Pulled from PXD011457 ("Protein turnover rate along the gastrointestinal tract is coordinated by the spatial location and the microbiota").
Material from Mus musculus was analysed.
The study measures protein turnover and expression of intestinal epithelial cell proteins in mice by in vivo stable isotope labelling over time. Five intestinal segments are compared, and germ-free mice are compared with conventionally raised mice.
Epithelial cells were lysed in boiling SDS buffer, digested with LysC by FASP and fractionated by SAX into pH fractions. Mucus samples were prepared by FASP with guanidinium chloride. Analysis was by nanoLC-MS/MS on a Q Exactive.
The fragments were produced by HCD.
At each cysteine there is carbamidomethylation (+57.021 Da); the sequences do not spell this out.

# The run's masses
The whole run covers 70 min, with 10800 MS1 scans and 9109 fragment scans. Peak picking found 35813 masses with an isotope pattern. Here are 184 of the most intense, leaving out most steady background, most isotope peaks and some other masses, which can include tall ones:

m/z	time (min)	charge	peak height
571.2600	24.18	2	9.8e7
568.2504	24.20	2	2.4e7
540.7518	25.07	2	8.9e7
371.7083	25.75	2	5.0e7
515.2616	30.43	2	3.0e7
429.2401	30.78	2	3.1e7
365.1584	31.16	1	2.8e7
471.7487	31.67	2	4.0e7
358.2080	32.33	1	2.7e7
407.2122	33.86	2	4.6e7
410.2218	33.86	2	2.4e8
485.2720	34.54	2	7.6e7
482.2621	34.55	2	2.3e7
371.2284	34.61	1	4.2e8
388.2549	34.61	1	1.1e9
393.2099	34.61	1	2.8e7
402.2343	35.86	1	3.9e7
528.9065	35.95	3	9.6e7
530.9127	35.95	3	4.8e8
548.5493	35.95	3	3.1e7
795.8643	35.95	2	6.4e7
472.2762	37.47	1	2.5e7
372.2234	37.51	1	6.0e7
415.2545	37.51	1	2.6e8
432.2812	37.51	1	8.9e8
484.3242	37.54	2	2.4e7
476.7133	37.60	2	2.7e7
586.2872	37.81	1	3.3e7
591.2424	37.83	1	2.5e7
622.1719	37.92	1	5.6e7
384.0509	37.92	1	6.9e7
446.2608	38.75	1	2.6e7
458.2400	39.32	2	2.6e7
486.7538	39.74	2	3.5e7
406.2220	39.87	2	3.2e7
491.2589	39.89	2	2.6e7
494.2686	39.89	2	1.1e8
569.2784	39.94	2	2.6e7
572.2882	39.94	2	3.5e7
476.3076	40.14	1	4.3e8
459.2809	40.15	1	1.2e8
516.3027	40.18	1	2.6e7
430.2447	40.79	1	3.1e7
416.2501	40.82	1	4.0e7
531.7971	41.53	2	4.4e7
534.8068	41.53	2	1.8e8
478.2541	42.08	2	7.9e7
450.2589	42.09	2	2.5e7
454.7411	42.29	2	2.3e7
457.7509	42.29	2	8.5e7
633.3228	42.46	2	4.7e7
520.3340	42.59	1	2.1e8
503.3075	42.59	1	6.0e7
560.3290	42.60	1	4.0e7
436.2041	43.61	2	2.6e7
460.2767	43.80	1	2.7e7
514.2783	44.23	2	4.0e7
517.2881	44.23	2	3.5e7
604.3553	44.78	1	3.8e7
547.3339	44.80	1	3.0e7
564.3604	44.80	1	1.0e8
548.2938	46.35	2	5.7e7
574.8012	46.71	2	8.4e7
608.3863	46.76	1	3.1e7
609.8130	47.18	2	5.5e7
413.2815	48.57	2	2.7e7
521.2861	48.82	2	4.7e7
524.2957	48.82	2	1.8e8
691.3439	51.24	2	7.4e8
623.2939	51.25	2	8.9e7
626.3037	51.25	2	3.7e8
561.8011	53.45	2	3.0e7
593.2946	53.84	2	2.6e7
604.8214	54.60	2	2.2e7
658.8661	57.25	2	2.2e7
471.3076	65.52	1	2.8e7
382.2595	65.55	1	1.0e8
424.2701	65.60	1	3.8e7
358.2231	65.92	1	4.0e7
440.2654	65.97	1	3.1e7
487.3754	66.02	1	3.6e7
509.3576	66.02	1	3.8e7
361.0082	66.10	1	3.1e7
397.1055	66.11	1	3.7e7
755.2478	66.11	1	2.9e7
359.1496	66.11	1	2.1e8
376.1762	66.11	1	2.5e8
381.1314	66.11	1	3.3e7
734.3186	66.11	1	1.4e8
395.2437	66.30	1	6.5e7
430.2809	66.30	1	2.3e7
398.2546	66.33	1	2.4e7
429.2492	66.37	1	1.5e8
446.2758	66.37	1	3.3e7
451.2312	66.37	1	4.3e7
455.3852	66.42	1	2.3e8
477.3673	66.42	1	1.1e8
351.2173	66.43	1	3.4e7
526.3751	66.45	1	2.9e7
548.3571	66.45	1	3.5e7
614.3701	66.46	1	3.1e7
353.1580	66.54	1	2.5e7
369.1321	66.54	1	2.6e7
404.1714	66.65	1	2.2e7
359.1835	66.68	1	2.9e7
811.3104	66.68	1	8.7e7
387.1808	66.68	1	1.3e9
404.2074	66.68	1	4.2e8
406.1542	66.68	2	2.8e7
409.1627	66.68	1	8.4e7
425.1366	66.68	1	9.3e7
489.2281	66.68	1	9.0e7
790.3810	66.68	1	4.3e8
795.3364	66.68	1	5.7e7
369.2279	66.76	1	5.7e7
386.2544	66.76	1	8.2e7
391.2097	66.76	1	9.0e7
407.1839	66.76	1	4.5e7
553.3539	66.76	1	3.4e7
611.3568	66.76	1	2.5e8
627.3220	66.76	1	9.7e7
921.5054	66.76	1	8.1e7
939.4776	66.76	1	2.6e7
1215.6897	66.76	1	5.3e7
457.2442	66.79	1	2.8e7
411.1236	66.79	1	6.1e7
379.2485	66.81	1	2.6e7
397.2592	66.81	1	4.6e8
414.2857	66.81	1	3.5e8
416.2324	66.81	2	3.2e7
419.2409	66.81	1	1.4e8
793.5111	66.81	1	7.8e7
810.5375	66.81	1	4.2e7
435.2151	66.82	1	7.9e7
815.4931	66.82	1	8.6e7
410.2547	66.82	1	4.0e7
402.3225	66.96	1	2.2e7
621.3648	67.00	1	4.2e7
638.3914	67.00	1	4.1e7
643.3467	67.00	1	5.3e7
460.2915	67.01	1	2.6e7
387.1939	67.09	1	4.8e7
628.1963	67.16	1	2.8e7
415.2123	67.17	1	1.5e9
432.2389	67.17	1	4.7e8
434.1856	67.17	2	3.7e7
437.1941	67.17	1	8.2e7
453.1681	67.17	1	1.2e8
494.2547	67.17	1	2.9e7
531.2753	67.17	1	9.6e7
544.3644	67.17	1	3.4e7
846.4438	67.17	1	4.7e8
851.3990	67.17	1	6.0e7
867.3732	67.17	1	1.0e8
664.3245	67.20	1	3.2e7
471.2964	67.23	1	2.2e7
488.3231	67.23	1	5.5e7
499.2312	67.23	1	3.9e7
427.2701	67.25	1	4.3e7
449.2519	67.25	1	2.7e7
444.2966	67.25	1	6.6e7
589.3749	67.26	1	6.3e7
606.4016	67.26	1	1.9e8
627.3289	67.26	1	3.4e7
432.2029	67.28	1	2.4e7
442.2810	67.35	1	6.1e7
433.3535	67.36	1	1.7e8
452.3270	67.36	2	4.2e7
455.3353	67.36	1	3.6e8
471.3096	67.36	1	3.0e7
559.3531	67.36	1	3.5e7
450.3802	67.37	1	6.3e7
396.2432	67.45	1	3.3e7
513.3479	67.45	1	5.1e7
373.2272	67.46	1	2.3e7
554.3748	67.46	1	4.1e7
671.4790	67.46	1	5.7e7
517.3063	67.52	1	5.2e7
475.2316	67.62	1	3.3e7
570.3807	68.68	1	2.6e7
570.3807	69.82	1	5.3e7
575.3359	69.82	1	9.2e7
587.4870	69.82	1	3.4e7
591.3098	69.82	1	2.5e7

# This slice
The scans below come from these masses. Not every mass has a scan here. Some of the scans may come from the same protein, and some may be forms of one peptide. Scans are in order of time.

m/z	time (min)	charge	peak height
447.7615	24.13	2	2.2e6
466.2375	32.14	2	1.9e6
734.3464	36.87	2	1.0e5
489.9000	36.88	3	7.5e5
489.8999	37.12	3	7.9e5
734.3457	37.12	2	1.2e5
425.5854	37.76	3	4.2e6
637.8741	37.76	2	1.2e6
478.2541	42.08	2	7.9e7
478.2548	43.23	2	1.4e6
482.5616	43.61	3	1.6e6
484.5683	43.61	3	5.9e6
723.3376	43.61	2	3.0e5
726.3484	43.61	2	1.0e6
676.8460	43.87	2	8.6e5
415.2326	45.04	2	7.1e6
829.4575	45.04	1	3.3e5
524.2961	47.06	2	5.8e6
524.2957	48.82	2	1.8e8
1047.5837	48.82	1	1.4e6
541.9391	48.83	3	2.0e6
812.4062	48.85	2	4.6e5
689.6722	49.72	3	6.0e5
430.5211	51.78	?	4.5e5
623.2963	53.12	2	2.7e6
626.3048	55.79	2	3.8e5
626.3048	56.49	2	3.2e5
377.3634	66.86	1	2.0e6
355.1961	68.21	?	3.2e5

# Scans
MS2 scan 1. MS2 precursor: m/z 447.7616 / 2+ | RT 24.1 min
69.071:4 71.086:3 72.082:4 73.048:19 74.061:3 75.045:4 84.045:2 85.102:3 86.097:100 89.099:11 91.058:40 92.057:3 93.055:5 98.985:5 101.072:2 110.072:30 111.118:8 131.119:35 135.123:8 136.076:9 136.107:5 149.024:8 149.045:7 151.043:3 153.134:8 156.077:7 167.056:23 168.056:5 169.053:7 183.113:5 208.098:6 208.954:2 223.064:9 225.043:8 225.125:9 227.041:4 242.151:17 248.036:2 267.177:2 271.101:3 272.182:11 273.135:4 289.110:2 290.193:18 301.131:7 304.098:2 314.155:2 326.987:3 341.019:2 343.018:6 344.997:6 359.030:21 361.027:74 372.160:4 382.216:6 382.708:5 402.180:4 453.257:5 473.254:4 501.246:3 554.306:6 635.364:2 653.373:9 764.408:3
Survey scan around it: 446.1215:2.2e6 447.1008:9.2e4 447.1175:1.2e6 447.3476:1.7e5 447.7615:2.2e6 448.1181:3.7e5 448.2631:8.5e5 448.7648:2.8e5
Interpretation: LQVTYHK(+6) - 99%
Source protein: Sucrase-isomaltase, intestinal (Mgam, A0A571BF69)
Peak assignments:
72.082 → imm. V
74.061 → imm. T
84.045 → imm. Q-NH3
86.097 → imm. L/I
101.072 → imm. Q
110.072 → imm. H
135.123 → y1-H2O
136.076 → imm. Y
136.107 → y1-NH3
153.134 → y1
225.125 → b2-NH3
242.151 → b2
272.182 → y2-H2O
290.193 → y2
382.216 → y6-H2O^2
382.708 → y6-NH3^2
402.180 → internal TYH
453.257 → y3
501.246 → internal VTYH
554.306 → y4
635.364 → y5-H2O
653.373 → y5
764.408 → y6-NH3

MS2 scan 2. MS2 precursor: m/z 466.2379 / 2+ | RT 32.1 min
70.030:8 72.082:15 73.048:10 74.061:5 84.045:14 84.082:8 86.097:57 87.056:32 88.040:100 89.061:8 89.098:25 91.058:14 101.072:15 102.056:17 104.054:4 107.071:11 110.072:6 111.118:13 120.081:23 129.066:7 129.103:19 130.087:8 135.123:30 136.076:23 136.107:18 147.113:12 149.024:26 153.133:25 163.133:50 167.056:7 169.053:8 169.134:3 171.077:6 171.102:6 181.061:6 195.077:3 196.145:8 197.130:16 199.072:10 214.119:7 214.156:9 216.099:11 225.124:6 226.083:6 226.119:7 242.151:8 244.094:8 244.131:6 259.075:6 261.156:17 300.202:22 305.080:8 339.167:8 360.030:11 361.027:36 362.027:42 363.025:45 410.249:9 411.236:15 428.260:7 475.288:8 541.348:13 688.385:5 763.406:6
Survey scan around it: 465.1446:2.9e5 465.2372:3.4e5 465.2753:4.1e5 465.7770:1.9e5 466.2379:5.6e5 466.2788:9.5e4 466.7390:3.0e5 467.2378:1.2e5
Interpretation: NEM(ox)LQFK(+6) - 90%
Source protein: Sucrase-isomaltase, intestinal (Mgam, A0A571BF69)
Peak assignments:
84.045 → imm. E-H2O
86.097 → imm. L/I
87.056 → a1
101.072 → imm. Q
102.056 → imm. E
104.054 → imm. M
120.081 → imm. F
135.123 → y1-H2O
136.107 → y1-NH3
153.133 → y1
216.099 → a2
226.083 → b2-H2O
244.094 → b2
300.202 → y2
410.249 → y3-H2O
411.236 → y3-NH3
428.260 → y3
541.348 → y4
688.385 → y5

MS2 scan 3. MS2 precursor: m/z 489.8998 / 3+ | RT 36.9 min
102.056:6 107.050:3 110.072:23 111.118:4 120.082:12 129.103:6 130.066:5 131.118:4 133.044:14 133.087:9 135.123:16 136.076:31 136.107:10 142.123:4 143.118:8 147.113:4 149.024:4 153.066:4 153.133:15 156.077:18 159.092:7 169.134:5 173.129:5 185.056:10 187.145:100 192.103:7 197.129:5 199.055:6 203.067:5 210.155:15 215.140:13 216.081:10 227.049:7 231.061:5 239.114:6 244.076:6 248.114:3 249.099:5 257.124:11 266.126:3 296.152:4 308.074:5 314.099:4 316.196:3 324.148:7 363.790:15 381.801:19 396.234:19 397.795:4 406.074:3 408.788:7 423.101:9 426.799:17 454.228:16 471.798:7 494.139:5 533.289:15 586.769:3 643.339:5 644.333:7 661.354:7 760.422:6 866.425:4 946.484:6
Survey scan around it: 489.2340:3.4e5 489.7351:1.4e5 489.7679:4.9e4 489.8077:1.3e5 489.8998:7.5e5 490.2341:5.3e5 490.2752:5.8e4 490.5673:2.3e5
Interpretation: TLCM(ox)DAVQHWGK(+6) - 99%
Source protein: Sucrase-isomaltase, intestinal (Mgam, A0A571BF69)
Peak assignments:
110.072 → imm. H
133.044 → imm. C(cam)
135.123 → y1-H2O
136.107 → y1-NH3
153.133 → y1
159.092 → imm. W
187.145 → a2
197.129 → b2-H2O
210.155 → y2
215.140 → b2
396.234 → y3
423.101 → internal CM(ox)D
494.139 → internal CM(ox)DA
533.289 → y4
661.354 → y5
760.422 → y6
946.484 → y8

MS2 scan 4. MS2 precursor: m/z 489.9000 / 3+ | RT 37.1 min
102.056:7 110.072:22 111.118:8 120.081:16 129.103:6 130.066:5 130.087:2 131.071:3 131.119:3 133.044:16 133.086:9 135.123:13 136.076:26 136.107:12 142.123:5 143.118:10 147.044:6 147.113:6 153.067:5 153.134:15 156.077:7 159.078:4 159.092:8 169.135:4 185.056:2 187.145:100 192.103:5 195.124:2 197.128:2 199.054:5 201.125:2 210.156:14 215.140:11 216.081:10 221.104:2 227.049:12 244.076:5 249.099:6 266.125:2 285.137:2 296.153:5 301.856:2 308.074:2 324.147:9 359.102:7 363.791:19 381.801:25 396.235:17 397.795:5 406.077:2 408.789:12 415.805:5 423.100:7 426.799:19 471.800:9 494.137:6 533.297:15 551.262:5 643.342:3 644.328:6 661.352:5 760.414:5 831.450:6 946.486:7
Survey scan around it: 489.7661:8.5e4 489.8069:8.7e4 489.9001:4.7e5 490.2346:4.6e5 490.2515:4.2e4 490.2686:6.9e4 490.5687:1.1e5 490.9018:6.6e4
Same precursor as scan 3 and at about the same time. Shared peaks include that scan's b2, y1, y2, y3, y4, y5, y6 and y8.
Interpretation: TLCM(ox)DAVQHWGK(+6) - 99%
Source protein: Sucrase-isomaltase, intestinal (Mgam, A0A571BF69)
Peak assignments:
110.072 → imm. H
133.044 → imm. C(cam)
135.123 → y1-H2O
136.107 → y1-NH3
153.134 → y1
159.092 → imm. W
187.145 → a2
197.128 → b2-H2O
210.156 → y2
215.140 → b2
266.125 → internal QH
296.153 → internal HW-CO
308.074 → internal CM(ox)
324.147 → internal HW
396.235 → y3
423.100 → internal CM(ox)D
494.137 → internal CM(ox)DA
533.297 → y4
644.328 → y5-NH3
661.352 → y5
760.414 → y6
831.450 → y7
946.486 → y8

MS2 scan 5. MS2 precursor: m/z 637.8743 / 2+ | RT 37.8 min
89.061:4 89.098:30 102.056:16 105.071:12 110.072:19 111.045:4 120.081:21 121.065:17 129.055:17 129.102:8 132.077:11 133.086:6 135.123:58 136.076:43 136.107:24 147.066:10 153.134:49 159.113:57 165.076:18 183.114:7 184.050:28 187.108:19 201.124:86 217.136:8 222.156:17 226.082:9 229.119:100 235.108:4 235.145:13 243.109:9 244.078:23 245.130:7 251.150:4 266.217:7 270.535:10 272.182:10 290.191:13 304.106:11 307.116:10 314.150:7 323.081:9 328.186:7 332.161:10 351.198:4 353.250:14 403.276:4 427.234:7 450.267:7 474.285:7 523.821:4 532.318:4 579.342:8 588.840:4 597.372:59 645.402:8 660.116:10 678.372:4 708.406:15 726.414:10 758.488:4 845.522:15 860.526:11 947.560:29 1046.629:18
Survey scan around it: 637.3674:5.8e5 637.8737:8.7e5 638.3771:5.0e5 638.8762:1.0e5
Interpretation: VEVSK(+6)EPFSIK(+6) - 99%
Source protein: Sucrase-isomaltase, intestinal (Mgam, A0A571BF69)
Peak assignments:
102.056 → imm. E
120.081 → imm. F
135.123 → y1-H2O
136.107 → y1-NH3
153.134 → y1
159.113 → internal VS-CO
187.108 → internal VS
201.124 → a2
217.136 → internal PF-CO
222.156 → internal SK(+6)
229.119 → b2
235.108 → internal FS
245.130 → internal PF
266.217 → y2
314.150 → internal PFS-H2O
328.186 → b3
332.161 → internal PFS
351.198 → internal SK(+6)E
353.250 → y3
450.267 → internal EVSK(+6)
474.285 → y8^2
523.821 → y9^2
579.342 → y10-H2O^2
597.372 → y5
678.372 → b6
708.406 → y6-H2O
726.414 → y6
860.526 → y7
947.560 → y8
1046.629 → y9

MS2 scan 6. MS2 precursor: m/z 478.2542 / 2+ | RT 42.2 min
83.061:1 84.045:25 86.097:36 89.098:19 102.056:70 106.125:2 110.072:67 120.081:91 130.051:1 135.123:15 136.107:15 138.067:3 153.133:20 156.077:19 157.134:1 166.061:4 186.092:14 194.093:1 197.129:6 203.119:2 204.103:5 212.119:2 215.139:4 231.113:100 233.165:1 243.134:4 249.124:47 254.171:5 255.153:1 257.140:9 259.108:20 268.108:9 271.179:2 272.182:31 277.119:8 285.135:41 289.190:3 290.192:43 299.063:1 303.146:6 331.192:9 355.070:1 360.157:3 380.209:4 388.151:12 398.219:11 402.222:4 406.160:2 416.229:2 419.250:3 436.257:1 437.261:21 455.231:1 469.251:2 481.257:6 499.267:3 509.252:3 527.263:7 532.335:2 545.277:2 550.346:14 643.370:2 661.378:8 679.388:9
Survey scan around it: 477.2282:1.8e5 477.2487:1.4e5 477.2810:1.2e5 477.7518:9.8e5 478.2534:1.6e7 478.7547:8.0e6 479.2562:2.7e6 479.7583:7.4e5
Interpretation: EFELFHK(+6) - 99%
Source protein: Sucrase-isomaltase, intestinal (Mgam, A0A571BF69)
Peak assignments:
84.045 → imm. E-H2O
86.097 → imm. L/I
102.056 → a1
110.072 → imm. H
120.081 → imm. F
135.123 → y1-H2O
136.107 → y1-NH3
153.133 → y1
215.139 → internal EL-CO
243.134 → internal EL
249.124 → a2
257.140 → internal FH-CO
259.108 → b2-H2O
272.182 → y2-H2O
277.119 → b2
285.135 → internal FH
290.192 → y2
331.192 → y5-H2O^2
388.151 → b3-H2O
398.219 → internal LFH
406.160 → b3
419.250 → y3-H2O
437.261 → y3
469.251 → parent-H2O^2
527.263 → internal ELFH
532.335 → y4-H2O
550.346 → y4
661.378 → y5-H2O
679.388 → y5

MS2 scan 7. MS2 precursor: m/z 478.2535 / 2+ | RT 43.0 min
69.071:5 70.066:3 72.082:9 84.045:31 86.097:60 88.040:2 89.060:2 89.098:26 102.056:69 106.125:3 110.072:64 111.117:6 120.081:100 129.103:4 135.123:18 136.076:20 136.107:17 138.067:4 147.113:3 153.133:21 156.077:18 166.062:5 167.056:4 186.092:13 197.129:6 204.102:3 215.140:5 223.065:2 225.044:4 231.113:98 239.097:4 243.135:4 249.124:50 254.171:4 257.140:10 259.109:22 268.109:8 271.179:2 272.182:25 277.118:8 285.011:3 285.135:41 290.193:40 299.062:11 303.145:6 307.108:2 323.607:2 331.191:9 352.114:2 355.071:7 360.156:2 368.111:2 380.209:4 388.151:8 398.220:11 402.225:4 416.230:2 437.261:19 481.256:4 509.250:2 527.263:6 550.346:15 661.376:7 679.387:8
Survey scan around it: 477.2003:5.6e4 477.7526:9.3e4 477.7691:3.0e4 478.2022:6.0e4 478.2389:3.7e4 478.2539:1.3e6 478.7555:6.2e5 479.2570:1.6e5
Same precursor as scan 6. The peaks in common include scan 6's b2, y1, y2, y3, y4 and y5.
Interpretation: EFELFHK(+6) - 99%
Source protein: Sucrase-isomaltase, intestinal (Mgam, A0A571BF69)
Peak assignments:
84.045 → imm. E-H2O
86.097 → imm. L/I
102.056 → a1
110.072 → imm. H
120.081 → imm. F
135.123 → y1-H2O
136.107 → y1-NH3
153.133 → y1
215.140 → internal EL-CO
243.135 → internal EL
249.124 → a2
257.140 → internal FH-CO
259.109 → b2-H2O
272.182 → y2-H2O
277.118 → b2
285.135 → internal FH
290.193 → y2
331.191 → y5-H2O^2
388.151 → b3-H2O
398.220 → internal LFH
437.261 → y3
527.263 → internal ELFH
550.346 → y4
661.376 → y5-H2O
679.387 → y5

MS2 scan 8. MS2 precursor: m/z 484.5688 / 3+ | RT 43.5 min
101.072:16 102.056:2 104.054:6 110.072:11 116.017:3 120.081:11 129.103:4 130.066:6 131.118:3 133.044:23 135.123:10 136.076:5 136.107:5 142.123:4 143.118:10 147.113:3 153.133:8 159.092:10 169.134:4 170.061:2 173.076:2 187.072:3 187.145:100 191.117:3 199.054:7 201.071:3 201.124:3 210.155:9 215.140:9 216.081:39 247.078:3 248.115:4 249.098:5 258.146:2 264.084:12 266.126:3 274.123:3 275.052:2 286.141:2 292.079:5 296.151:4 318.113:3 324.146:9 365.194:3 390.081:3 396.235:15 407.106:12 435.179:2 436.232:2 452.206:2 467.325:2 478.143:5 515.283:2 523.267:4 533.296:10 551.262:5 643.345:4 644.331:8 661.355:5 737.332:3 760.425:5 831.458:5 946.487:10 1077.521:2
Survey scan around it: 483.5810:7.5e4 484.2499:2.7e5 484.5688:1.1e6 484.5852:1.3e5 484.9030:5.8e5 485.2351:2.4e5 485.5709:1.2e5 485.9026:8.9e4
Relative to scan 3, this peptide measures about 15.99 Da lighter. Shared peaks include that scan's b2, y1, y2, y3, y4, y5, y6 and y8.
Interpretation: TLCMDAVQHWGK(+6) - 99%
Source protein: Sucrase-isomaltase, intestinal (Mgam, A0A571BF69)
Peak assignments:
101.072 → imm. Q
104.054 → imm. M
110.072 → imm. H
133.044 → imm. C(cam)
135.123 → y1-H2O
136.107 → y1-NH3
153.133 → y1
159.092 → imm. W
187.072 → internal DA
187.145 → a2
210.155 → y2
215.140 → b2
264.084 → internal CM-CO
266.126 → internal QH
274.123 → internal LC
286.141 → internal DAV
292.079 → internal CM
296.151 → internal HW-CO
318.113 → internal MDA
324.146 → internal HW
365.194 → internal VQH
396.235 → y3
407.106 → internal CMD
436.232 → internal AVQH
452.206 → internal QHW
478.143 → internal CMDA
515.283 → y4-H2O
533.296 → y4
644.331 → y5-NH3
661.355 → y5
760.425 → y6
831.458 → y7
946.487 → y8
1077.521 → y9

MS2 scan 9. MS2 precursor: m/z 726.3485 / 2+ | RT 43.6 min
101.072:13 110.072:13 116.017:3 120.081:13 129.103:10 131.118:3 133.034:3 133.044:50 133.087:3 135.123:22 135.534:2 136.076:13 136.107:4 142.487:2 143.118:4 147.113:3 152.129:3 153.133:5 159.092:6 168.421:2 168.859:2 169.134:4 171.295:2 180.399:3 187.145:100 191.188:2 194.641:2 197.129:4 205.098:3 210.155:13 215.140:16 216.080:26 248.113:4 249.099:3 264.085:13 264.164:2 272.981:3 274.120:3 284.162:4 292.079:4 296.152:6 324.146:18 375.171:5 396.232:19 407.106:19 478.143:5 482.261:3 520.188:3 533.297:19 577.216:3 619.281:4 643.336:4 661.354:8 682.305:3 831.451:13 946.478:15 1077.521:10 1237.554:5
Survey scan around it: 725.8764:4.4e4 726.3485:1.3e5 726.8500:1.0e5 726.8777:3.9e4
Same neutral mass as scan 8, in a different charge state and at about the same time. Recurring here: that scan's y1, y2, y3, y4, y5, y7, y8 and y9.
Interpretation: TLCMDAVQHWGK(+6) - 99%
Source protein: Sucrase-isomaltase, intestinal (Mgam, A0A571BF69)
Peak assignments:
101.072 → imm. Q
110.072 → imm. H
133.044 → imm. C(cam)
135.123 → y1-H2O
136.107 → y1-NH3
153.133 → y1
159.092 → imm. W
187.145 → a2
197.129 → b2-H2O
210.155 → y2
215.140 → b2
264.085 → internal CM-CO
274.120 → internal LC
292.079 → internal CM
296.152 → internal HW-CO
324.146 → internal HW
375.171 → b3
396.232 → y3
407.106 → internal CMD
478.143 → internal CMDA
520.188 → internal LCMD
533.297 → y4
619.281 → y10^2
661.354 → y5
831.451 → y7
946.478 → y8
1077.521 → y9
1237.554 → y10

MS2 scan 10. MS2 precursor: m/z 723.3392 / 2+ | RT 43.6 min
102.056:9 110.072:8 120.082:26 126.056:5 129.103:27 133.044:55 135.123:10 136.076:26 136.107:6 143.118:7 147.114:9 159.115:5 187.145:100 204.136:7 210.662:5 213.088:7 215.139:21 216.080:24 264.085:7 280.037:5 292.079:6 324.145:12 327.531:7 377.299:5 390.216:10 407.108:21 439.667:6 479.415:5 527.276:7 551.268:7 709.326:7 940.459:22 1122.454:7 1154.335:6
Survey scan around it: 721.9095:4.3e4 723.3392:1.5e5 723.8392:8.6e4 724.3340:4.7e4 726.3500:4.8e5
Compared with scan 9, the neutral mass is about 6.02 Da lighter. The peaks in common include that scan's b2. Moved by the same mass: scan 9's y1 to 147.114, y2 to 204.136, y3 to 390.216, y4 to 527.276.
Interpretation: TLCMDAVQHWGK - 99%
Source protein: Sucrase-isomaltase, intestinal (Mgam, A0A571BF69)
Peak assignments:
110.072 → imm. H
129.103 → y1-H2O
133.044 → imm. C(cam)
147.114 → y1
187.145 → a2
204.136 → y2
215.139 → b2
390.216 → y3
407.108 → internal CMD
527.276 → y4

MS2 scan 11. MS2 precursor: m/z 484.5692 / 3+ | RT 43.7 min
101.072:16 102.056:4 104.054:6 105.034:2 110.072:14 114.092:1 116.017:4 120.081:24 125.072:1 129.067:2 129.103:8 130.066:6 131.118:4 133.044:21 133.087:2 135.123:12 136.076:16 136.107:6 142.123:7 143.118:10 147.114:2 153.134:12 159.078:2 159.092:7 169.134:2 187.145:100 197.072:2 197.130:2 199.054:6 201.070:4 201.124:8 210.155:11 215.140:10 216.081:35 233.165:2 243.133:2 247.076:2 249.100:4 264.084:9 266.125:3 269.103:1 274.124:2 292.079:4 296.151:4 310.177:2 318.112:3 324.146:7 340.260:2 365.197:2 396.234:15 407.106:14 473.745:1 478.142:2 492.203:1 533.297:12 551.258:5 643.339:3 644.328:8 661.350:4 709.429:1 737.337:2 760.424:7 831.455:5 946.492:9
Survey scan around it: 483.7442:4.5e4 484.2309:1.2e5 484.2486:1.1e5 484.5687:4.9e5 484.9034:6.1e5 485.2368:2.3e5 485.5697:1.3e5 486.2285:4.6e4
Same precursor as scan 8 and at about the same time. Recurring here: that scan's y1, y2, y3, y4, y5, y6, y7 and y8.
Interpretation: TLCMDAVQHWGK(+6) - 99%
Source protein: Sucrase-isomaltase, intestinal (Mgam, A0A571BF69)
Peak assignments:
101.072 → imm. Q
104.054 → imm. M
110.072 → imm. H
133.044 → imm. C(cam)
135.123 → y1-H2O
136.107 → y1-NH3
153.134 → y1
159.092 → imm. W
187.145 → a2
197.130 → b2-H2O
210.155 → y2
215.140 → b2
247.076 → internal MD
264.084 → internal CM-CO
266.125 → internal QH
274.124 → internal LC
292.079 → internal CM
296.151 → internal HW-CO
318.112 → internal MDA
324.146 → internal HW
365.197 → internal VQH
396.234 → y3
407.106 → internal CMD
473.745 → y8^2
478.142 → internal CMDA
533.297 → y4
644.328 → y5-NH3
661.350 → y5
760.424 → y6
831.455 → y7
946.492 → y8

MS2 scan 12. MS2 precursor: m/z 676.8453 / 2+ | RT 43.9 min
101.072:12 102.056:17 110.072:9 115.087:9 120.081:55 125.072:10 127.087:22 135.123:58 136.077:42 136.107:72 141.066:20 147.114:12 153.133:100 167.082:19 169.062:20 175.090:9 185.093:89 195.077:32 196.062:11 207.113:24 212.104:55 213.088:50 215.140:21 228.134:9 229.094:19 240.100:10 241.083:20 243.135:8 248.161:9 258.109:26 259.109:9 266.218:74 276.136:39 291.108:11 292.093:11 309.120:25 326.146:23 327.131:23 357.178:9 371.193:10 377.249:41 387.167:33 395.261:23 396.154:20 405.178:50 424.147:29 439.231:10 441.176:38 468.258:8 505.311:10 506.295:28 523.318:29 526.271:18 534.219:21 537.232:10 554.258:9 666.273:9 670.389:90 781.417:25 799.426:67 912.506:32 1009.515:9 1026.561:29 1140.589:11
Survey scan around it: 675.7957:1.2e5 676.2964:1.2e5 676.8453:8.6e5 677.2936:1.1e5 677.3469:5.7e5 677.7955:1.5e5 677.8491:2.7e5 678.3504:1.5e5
Interpretation: DPNNLEFQEIK(+6) - 99%
Source protein: Sucrase-isomaltase, intestinal (Mgam, A0A571BF69)
Peak assignments:
101.072 → imm. Q
102.056 → imm. E
120.081 → imm. F
135.123 → y1-H2O
136.107 → y1-NH3
153.133 → y1
185.093 → a2
195.077 → b2-H2O
212.104 → internal PN
213.088 → b2
215.140 → internal LE-CO
228.134 → internal NL
229.094 → internal NN
240.100 → internal QE-H2O
243.135 → internal LE
258.109 → internal QE
266.218 → y2
276.136 → internal FQ
309.120 → b3-H2O
326.146 → internal PNN
327.131 → b3
357.178 → internal NLE
371.193 → internal QEI
377.249 → y3-H2O
387.167 → internal EFQ-H2O
395.261 → y3
405.178 → internal EFQ
424.147 → b4-NH3
439.231 → internal PNNL
441.176 → b4
505.311 → y4-H2O
506.295 → y4-NH3
523.318 → y4
534.219 → internal EFQE
537.232 → b5-NH3
554.258 → b5
666.273 → b6-NH3
670.389 → y5
781.417 → y6-H2O
799.426 → y6
1026.561 → y8

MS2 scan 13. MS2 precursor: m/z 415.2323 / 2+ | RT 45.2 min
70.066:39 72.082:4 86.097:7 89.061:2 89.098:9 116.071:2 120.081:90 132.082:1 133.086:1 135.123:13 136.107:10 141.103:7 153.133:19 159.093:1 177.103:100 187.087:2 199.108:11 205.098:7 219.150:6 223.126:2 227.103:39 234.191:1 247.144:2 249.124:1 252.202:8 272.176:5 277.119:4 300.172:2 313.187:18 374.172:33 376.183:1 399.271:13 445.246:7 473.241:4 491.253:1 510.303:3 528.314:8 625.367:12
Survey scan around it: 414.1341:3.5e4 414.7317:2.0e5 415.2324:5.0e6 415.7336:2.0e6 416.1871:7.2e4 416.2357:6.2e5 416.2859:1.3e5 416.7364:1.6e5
Interpretation: GFPEFVK(+6) - 99%
Source protein: Sucrase-isomaltase, intestinal (Mgam, A0A571BF69)
Peak assignments:
70.066 → imm. P
72.082 → imm. V
120.081 → imm. F
135.123 → y1-H2O
136.107 → y1-NH3
153.133 → y1
177.103 → a2
187.087 → b2-H2O
199.108 → internal PE-CO
205.098 → b2
219.150 → internal FV-CO
227.103 → internal PE
234.191 → y2-H2O
247.144 → internal FV
249.124 → internal EF-CO
252.202 → y2
277.119 → internal EF
313.187 → y5^2
374.172 → internal FPE
399.271 → y3
473.241 → internal PEFV
510.303 → y4-H2O
528.314 → y4
625.367 → y5

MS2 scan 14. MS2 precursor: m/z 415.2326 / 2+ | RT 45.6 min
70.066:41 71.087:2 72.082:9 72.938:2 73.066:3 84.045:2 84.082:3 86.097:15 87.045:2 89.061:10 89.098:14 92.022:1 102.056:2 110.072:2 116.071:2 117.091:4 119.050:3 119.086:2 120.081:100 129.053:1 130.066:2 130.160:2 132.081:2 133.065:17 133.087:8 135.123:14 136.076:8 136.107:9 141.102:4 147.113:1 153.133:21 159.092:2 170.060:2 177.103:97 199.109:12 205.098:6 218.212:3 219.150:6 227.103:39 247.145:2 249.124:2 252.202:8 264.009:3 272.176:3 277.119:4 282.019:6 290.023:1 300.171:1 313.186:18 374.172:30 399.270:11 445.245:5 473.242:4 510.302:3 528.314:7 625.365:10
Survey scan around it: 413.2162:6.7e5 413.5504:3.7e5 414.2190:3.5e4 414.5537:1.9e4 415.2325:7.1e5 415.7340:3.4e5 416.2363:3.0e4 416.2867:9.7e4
Same precursor as scan 13 and at about the same time. The peaks in common include scan 13's b2, y1, y2, y3, y4, y5 and y5^2.
Interpretation: GFPEFVK(+6) - 99%
Source protein: Sucrase-isomaltase, intestinal (Mgam, A0A571BF69)
Peak assignments:
70.066 → imm. P
72.082 → imm. V
84.045 → imm. E-H2O
102.056 → imm. E
120.081 → imm. F
135.123 → y1-H2O
136.107 → y1-NH3
153.133 → y1
177.103 → a2
199.109 → internal PE-CO
205.098 → b2
219.150 → internal FV-CO
227.103 → internal PE
247.145 → internal FV
249.124 → internal EF-CO
252.202 → y2
277.119 → internal EF
313.186 → y5^2
374.172 → internal FPE
399.270 → y3
473.242 → internal PEFV
510.302 → y4-H2O
528.314 → y4
625.365 → y5

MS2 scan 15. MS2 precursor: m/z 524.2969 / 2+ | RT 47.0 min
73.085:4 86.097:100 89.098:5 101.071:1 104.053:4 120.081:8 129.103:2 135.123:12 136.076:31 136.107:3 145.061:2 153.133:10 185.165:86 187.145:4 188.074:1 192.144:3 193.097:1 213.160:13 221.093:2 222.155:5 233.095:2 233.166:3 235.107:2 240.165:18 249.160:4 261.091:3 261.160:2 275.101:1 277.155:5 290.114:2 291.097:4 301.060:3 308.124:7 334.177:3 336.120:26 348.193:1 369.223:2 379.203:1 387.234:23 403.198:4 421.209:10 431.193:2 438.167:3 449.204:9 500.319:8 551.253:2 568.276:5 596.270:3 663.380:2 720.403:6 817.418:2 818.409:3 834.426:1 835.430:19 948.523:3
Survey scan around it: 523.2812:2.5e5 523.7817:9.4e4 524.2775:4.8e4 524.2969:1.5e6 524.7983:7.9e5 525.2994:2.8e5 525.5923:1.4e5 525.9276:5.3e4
Interpretation: VLDGYLFSK(+6) - 99%
Source protein: Sucrase-isomaltase, intestinal (Mgam, A0A571BF69)
Peak assignments:
86.097 → imm. L/I
120.081 → imm. F
135.123 → y1-H2O
136.076 → imm. Y
136.107 → y1-NH3
153.133 → y1
185.165 → a2
193.097 → internal GY-CO
213.160 → b2
221.093 → internal GY
222.155 → y2-H2O
233.166 → internal LF-CO
235.107 → internal FS
240.165 → y2
249.160 → internal YL-CO
261.160 → internal LF
277.155 → internal YL
334.177 → internal GYL
336.120 → internal DGY
348.193 → internal LFS
369.223 → y3-H2O
387.234 → y3
449.204 → internal LDGY
500.319 → y4
663.380 → y5
720.403 → y6
817.418 → y7-H2O
818.409 → y7-NH3
835.430 → y7
948.523 → y8

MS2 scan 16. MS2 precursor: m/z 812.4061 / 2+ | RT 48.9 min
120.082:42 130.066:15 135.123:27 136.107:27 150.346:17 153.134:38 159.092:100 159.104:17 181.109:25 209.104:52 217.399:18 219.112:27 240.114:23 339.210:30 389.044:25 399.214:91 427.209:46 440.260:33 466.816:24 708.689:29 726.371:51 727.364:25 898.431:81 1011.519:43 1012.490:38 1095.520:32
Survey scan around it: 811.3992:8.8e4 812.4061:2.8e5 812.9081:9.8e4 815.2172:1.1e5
Interpretation: FAAHWLGDNTATWK(+6) - 99%
Source protein: Sucrase-isomaltase, intestinal (Mgam, A0A571BF69)
Peak assignments:
120.082 → imm. F
135.123 → y1-H2O
136.107 → y1-NH3
153.134 → y1
159.092 → imm. W
181.109 → internal AH-CO
209.104 → internal AH
219.112 → b2
339.210 → y2
399.214 → a4
427.209 → b4
440.260 → y3
726.371 → b6
1011.519 → y9

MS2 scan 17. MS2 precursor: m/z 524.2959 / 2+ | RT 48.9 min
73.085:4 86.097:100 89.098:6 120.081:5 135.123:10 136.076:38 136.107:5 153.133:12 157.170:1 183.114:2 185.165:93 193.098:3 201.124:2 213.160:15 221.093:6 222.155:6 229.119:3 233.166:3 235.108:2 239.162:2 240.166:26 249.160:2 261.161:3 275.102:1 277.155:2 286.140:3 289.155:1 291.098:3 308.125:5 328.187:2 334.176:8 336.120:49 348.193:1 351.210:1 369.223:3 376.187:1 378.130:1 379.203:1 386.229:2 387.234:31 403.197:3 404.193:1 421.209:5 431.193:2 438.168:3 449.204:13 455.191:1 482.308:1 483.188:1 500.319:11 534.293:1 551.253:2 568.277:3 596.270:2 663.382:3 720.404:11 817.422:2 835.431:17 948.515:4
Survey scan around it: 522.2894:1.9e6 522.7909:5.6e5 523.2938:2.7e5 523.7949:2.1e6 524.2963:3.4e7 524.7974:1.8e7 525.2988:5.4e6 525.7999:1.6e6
The same precursor as scan 15, but 2 min later. The peaks in common include that scan's y1, y2, y3, y4, y5, y6, y7 and y8.
Interpretation: VLDGYLFSK(+6) - 99%
Source protein: Sucrase-isomaltase, intestinal (Mgam, A0A571BF69)
Peak assignments:
86.097 → imm. L/I
120.081 → imm. F
135.123 → y1-H2O
136.076 → imm. Y
136.107 → y1-NH3
153.133 → y1
185.165 → a2
193.098 → internal GY-CO
201.124 → internal LD-CO
213.160 → b2
221.093 → internal GY
222.155 → y2-H2O
229.119 → internal LD
233.166 → internal LF-CO
235.108 → internal FS
240.166 → y2
249.160 → internal YL-CO
261.161 → internal LF
277.155 → internal YL
286.140 → internal LDG
328.187 → b3
334.176 → internal GYL
336.120 → internal DGY
348.193 → internal LFS
369.223 → y3-H2O
387.234 → y3
449.204 → internal LDGY
482.308 → y4-H2O
500.319 → y4
663.382 → y5
720.404 → y6
817.422 → y7-H2O
835.431 → y7
948.515 → y8

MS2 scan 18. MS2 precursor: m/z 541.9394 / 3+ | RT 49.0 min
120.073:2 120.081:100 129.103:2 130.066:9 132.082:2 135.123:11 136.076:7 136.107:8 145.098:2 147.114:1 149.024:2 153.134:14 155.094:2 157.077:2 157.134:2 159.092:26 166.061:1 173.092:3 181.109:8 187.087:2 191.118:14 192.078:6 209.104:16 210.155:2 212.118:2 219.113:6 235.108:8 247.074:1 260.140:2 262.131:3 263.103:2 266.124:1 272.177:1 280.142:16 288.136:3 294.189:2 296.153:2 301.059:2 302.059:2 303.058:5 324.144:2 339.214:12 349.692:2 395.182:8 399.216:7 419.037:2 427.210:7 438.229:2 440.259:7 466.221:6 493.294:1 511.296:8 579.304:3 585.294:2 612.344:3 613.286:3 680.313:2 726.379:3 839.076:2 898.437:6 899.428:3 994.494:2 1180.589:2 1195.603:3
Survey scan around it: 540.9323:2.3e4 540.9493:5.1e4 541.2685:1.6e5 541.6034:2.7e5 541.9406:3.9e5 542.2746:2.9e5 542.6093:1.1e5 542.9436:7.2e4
Same neutral mass as scan 16, in a different charge state and at about the same time. The peaks in common include scan 16's b2, b4, b6, y1, y2 and y3.
Interpretation: FAAHWLGDNTATWK(+6) - 99%
Source protein: Sucrase-isomaltase, intestinal (Mgam, A0A571BF69)
Peak assignments:
120.081 → imm. F
135.123 → y1-H2O
136.107 → y1-NH3
145.098 → internal TA-CO
153.134 → y1
159.092 → imm. W
173.092 → internal TA
181.109 → internal AH-CO
191.118 → a2
209.104 → internal AH
212.118 → y3-NH3^2
219.113 → b2
260.140 → internal TW-CO
280.142 → internal AAH
288.136 → internal TW
296.153 → internal HW-CO
324.144 → internal HW
339.214 → y2
395.182 → internal AHW
399.216 → a4
427.210 → b4
440.259 → y3
466.221 → internal AAHW
493.294 → y4-H2O
511.296 → y4
585.294 → a5
612.344 → y5
613.286 → b5
726.379 → b6
898.437 → b8
994.494 → y9-NH3
1180.589 → y10-NH3

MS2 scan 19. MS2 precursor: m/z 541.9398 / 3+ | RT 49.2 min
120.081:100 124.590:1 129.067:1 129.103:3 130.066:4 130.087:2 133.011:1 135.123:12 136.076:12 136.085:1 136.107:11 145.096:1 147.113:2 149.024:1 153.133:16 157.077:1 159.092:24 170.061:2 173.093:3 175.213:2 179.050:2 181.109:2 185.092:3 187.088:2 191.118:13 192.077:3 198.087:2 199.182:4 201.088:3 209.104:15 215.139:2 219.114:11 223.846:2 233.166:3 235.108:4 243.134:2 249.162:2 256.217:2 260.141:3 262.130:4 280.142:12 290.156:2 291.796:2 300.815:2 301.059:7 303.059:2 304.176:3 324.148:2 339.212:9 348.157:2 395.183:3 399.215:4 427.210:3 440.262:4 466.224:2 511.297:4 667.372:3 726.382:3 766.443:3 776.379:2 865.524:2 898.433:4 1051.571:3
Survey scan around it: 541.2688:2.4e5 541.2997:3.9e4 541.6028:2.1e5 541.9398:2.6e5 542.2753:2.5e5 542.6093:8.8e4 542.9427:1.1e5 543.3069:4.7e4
Same neutral mass as scan 16, in a different charge state and at about the same time. The peaks in common include that scan's b2, b4, b6, y1, y2 and y3.
Interpretation: FAAHWLGDNTATWK(+6) - 99%
Source protein: Sucrase-isomaltase, intestinal (Mgam, A0A571BF69)
Peak assignments:
120.081 → imm. F
135.123 → y1-H2O
136.107 → y1-NH3
145.096 → internal TA-CO
153.133 → y1
159.092 → imm. W
173.093 → internal TA
181.109 → internal AH-CO
191.118 → a2
209.104 → internal AH
219.114 → b2
280.142 → internal AAH
290.156 → b3
324.148 → internal HW
339.212 → y2
395.183 → internal AHW
399.215 → a4
427.210 → b4
440.262 → y3
466.224 → internal AAHW
511.297 → y4
726.382 → b6
898.433 → b8

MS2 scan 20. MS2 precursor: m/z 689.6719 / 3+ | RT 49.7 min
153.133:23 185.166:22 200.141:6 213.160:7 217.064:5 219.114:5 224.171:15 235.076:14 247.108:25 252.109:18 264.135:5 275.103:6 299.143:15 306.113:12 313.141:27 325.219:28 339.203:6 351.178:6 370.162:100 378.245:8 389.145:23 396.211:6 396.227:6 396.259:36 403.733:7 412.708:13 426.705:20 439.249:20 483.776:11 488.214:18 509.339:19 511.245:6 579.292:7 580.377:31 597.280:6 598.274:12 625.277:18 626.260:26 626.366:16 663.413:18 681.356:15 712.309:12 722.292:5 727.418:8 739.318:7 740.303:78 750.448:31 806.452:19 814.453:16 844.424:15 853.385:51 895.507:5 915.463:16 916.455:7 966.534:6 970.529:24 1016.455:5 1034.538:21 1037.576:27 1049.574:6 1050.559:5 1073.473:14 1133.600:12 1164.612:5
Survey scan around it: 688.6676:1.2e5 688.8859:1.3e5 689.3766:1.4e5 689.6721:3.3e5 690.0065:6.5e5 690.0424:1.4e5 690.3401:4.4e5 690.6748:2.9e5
Interpretation: QYDVHNLYGYSM(ox)AIATAK(+6) - 99%
Source protein: Sucrase-isomaltase, intestinal (Mgam, A0A571BF69)
Peak assignments:
153.133 → y1
217.064 → internal SM(ox)-H2O
224.171 → y2
235.076 → internal SM(ox)
252.109 → internal HN
264.135 → a2
275.103 → b2-NH3
306.113 → internal SM(ox)A
313.141 → b5-H2O^2
325.219 → y3
351.178 → internal VHN
370.162 → b6-H2O^2
378.245 → y4-H2O
389.145 → b3-H2O
396.259 → y4
426.705 → b7-H2O^2
488.214 → b4-H2O
509.339 → y5
580.377 → y6
625.277 → b5-H2O
626.260 → b5-NH3
663.413 → y7-CH4SO
727.418 → y7
739.318 → b6-H2O
740.303 → b6-NH3
750.448 → y8-CH4SO
814.453 → y8
853.385 → b7-NH3
970.529 → y10-CH4SO
1016.455 → b8-NH3
1034.538 → y10
1073.473 → b9-NH3
1133.600 → y11-CH4SO

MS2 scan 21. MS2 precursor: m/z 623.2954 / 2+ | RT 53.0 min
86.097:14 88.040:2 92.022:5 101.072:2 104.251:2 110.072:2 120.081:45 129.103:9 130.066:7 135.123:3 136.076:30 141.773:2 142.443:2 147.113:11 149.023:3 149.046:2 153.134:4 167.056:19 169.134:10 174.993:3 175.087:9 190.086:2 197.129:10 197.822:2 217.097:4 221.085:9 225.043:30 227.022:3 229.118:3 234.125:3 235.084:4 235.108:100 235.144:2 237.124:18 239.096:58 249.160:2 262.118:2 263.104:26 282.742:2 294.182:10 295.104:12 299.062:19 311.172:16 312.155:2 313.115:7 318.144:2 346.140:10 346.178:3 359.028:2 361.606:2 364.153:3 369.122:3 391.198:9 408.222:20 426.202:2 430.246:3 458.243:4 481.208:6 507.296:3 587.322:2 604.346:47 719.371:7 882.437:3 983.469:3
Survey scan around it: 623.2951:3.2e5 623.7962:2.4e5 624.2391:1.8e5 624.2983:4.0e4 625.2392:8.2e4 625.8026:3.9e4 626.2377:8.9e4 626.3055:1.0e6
Interpretation: DFTYDPVNFK - 99%
Source protein: Sucrase-isomaltase, intestinal (Mgam, A0A571BF69)
Peak assignments:
88.040 → a1
120.081 → imm. F
129.103 → y1-H2O
136.076 → imm. Y
147.113 → y1
169.134 → internal PV-CO
197.129 → internal PV
234.125 → internal NF-CO
235.108 → a2
262.118 → internal NF
263.104 → b2
294.182 → y2
311.172 → internal PVN
312.155 → internal DPV
346.140 → b3-H2O
364.153 → b3
391.198 → y3-NH3
408.222 → y3
426.202 → internal DPVN
458.243 → internal PVNF
507.296 → y4
587.322 → y5-NH3
604.346 → y5
719.371 → y6
882.437 → y7
983.469 → y8

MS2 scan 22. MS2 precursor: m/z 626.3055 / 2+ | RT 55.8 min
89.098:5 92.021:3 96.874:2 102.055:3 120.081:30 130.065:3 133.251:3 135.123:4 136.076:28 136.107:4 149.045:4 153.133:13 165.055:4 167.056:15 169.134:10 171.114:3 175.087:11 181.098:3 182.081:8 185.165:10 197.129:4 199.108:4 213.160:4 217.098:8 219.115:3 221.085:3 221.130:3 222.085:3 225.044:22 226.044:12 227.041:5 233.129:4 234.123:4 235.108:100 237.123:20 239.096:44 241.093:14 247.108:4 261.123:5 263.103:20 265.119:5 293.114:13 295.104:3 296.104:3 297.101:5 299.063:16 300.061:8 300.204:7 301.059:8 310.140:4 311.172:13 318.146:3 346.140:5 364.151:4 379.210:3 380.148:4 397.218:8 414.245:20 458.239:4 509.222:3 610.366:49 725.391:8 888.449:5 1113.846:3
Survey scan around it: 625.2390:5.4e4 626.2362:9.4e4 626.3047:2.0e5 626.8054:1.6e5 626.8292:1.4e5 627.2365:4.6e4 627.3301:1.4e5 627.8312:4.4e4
Against scan 21, this peptide measures about 6.02 Da heavier. Recurring here: that scan's b2 and b3. Moved by the same mass: scan 21's y1 to 153.133, y2 to 300.204, y3 to 414.245, y5 to 610.366, y6 to 725.391.
Interpretation: DFTYDPVNFK(+6) - 99%
Source protein: Sucrase-isomaltase, intestinal (Mgam, A0A571BF69)
Peak assignments:
120.081 → imm. F
135.123 → y1-H2O
136.076 → imm. Y
136.107 → y1-NH3
153.133 → y1
169.134 → internal PV-CO
197.129 → internal PV
235.108 → a2
237.123 → internal TY-CO
247.108 → internal TY-H2O
263.103 → b2
265.119 → internal TY
300.204 → y2
311.172 → internal PVN
346.140 → b3-H2O
364.151 → b3
380.148 → internal TYD
397.218 → y3-NH3
414.245 → y3
458.239 → internal PVNF
610.366 → y5
725.391 → y6
888.449 → y7

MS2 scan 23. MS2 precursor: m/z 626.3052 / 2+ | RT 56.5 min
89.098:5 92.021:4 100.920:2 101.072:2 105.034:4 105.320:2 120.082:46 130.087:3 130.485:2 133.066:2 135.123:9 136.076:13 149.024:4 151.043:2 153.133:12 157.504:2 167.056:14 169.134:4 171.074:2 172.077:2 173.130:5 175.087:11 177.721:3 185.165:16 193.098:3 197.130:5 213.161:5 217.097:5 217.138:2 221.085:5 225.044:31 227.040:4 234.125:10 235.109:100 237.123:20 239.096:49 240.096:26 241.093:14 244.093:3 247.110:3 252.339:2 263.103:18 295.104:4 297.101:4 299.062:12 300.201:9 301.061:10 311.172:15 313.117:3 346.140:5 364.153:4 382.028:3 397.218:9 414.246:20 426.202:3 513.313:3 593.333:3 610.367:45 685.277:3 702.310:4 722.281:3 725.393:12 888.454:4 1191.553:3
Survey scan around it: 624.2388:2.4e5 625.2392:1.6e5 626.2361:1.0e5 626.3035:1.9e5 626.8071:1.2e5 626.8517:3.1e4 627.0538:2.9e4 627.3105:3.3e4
The same precursor as scan 22. The peaks in common include that scan's b2, b3, y1, y2, y3, y5, y6 and y7.
Interpretation: DFTYDPVNFK(+6) - 99%
Source protein: Sucrase-isomaltase, intestinal (Mgam, A0A571BF69)
Peak assignments:
120.082 → imm. F
135.123 → y1-H2O
136.076 → imm. Y
153.133 → y1
169.134 → internal PV-CO
197.130 → internal PV
235.109 → a2
263.103 → b2
300.201 → y2
311.172 → internal PVN
346.140 → b3-H2O
364.153 → b3
397.218 → y3-NH3
414.246 → y3
426.202 → internal DPVN
513.313 → y4
610.367 → y5
725.393 → y6
888.454 → y7

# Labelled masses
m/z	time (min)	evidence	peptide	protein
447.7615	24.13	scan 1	LQVTYHK(+6)	Mgam
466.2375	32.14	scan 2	NEM(ox)LQFK(+6)	Mgam
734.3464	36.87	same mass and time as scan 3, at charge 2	TLCM(ox)DAVQHWGK(+6)	Mgam
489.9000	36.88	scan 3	TLCM(ox)DAVQHWGK(+6)	Mgam
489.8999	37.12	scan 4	TLCM(ox)DAVQHWGK(+6)	Mgam
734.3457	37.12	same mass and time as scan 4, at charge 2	TLCM(ox)DAVQHWGK(+6)	Mgam
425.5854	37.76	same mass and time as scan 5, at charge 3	VEVSK(+6)EPFSIK(+6)	Mgam
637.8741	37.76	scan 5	VEVSK(+6)EPFSIK(+6)	Mgam
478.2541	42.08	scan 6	EFELFHK(+6)	Mgam
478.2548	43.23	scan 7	EFELFHK(+6)	Mgam
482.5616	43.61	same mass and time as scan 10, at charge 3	TLCMDAVQHWGK	Mgam
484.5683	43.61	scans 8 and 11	TLCMDAVQHWGK(+6)	Mgam
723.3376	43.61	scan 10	TLCMDAVQHWGK	Mgam
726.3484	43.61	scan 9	TLCMDAVQHWGK(+6)	Mgam
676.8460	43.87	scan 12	DPNNLEFQEIK(+6)	Mgam
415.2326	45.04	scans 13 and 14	GFPEFVK(+6)	Mgam
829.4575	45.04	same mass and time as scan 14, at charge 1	GFPEFVK(+6)	Mgam
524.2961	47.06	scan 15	VLDGYLFSK(+6)	Mgam
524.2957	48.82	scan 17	VLDGYLFSK(+6)	Mgam
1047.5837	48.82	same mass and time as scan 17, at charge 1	VLDGYLFSK(+6)	Mgam
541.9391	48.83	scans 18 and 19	FAAHWLGDNTATWK(+6)	Mgam
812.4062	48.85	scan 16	FAAHWLGDNTATWK(+6)	Mgam
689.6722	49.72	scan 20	QYDVHNLYGYSM(ox)AIATAK(+6)	Mgam
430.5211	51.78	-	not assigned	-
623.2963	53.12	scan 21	DFTYDPVNFK	Mgam
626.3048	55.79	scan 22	DFTYDPVNFK(+6)	Mgam
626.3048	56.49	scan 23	DFTYDPVNFK(+6)	Mgam
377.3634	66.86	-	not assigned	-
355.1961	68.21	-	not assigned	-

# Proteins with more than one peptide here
- Scans 1, 2, 3, 4, 5, 6, 7, 8, 9, 10, 11, 12, 13, 14, 15, 16, 17, 18, 19, 20, 21, 22 and 23: 11 peptides of Sucrase-isomaltase, intestinal (Mgam, A0A571BF69). These scans cover residues 191-201, 396-412, 487-493, 532-570, 595-608, 867-877 and 1014-1027 of its 3616 residues.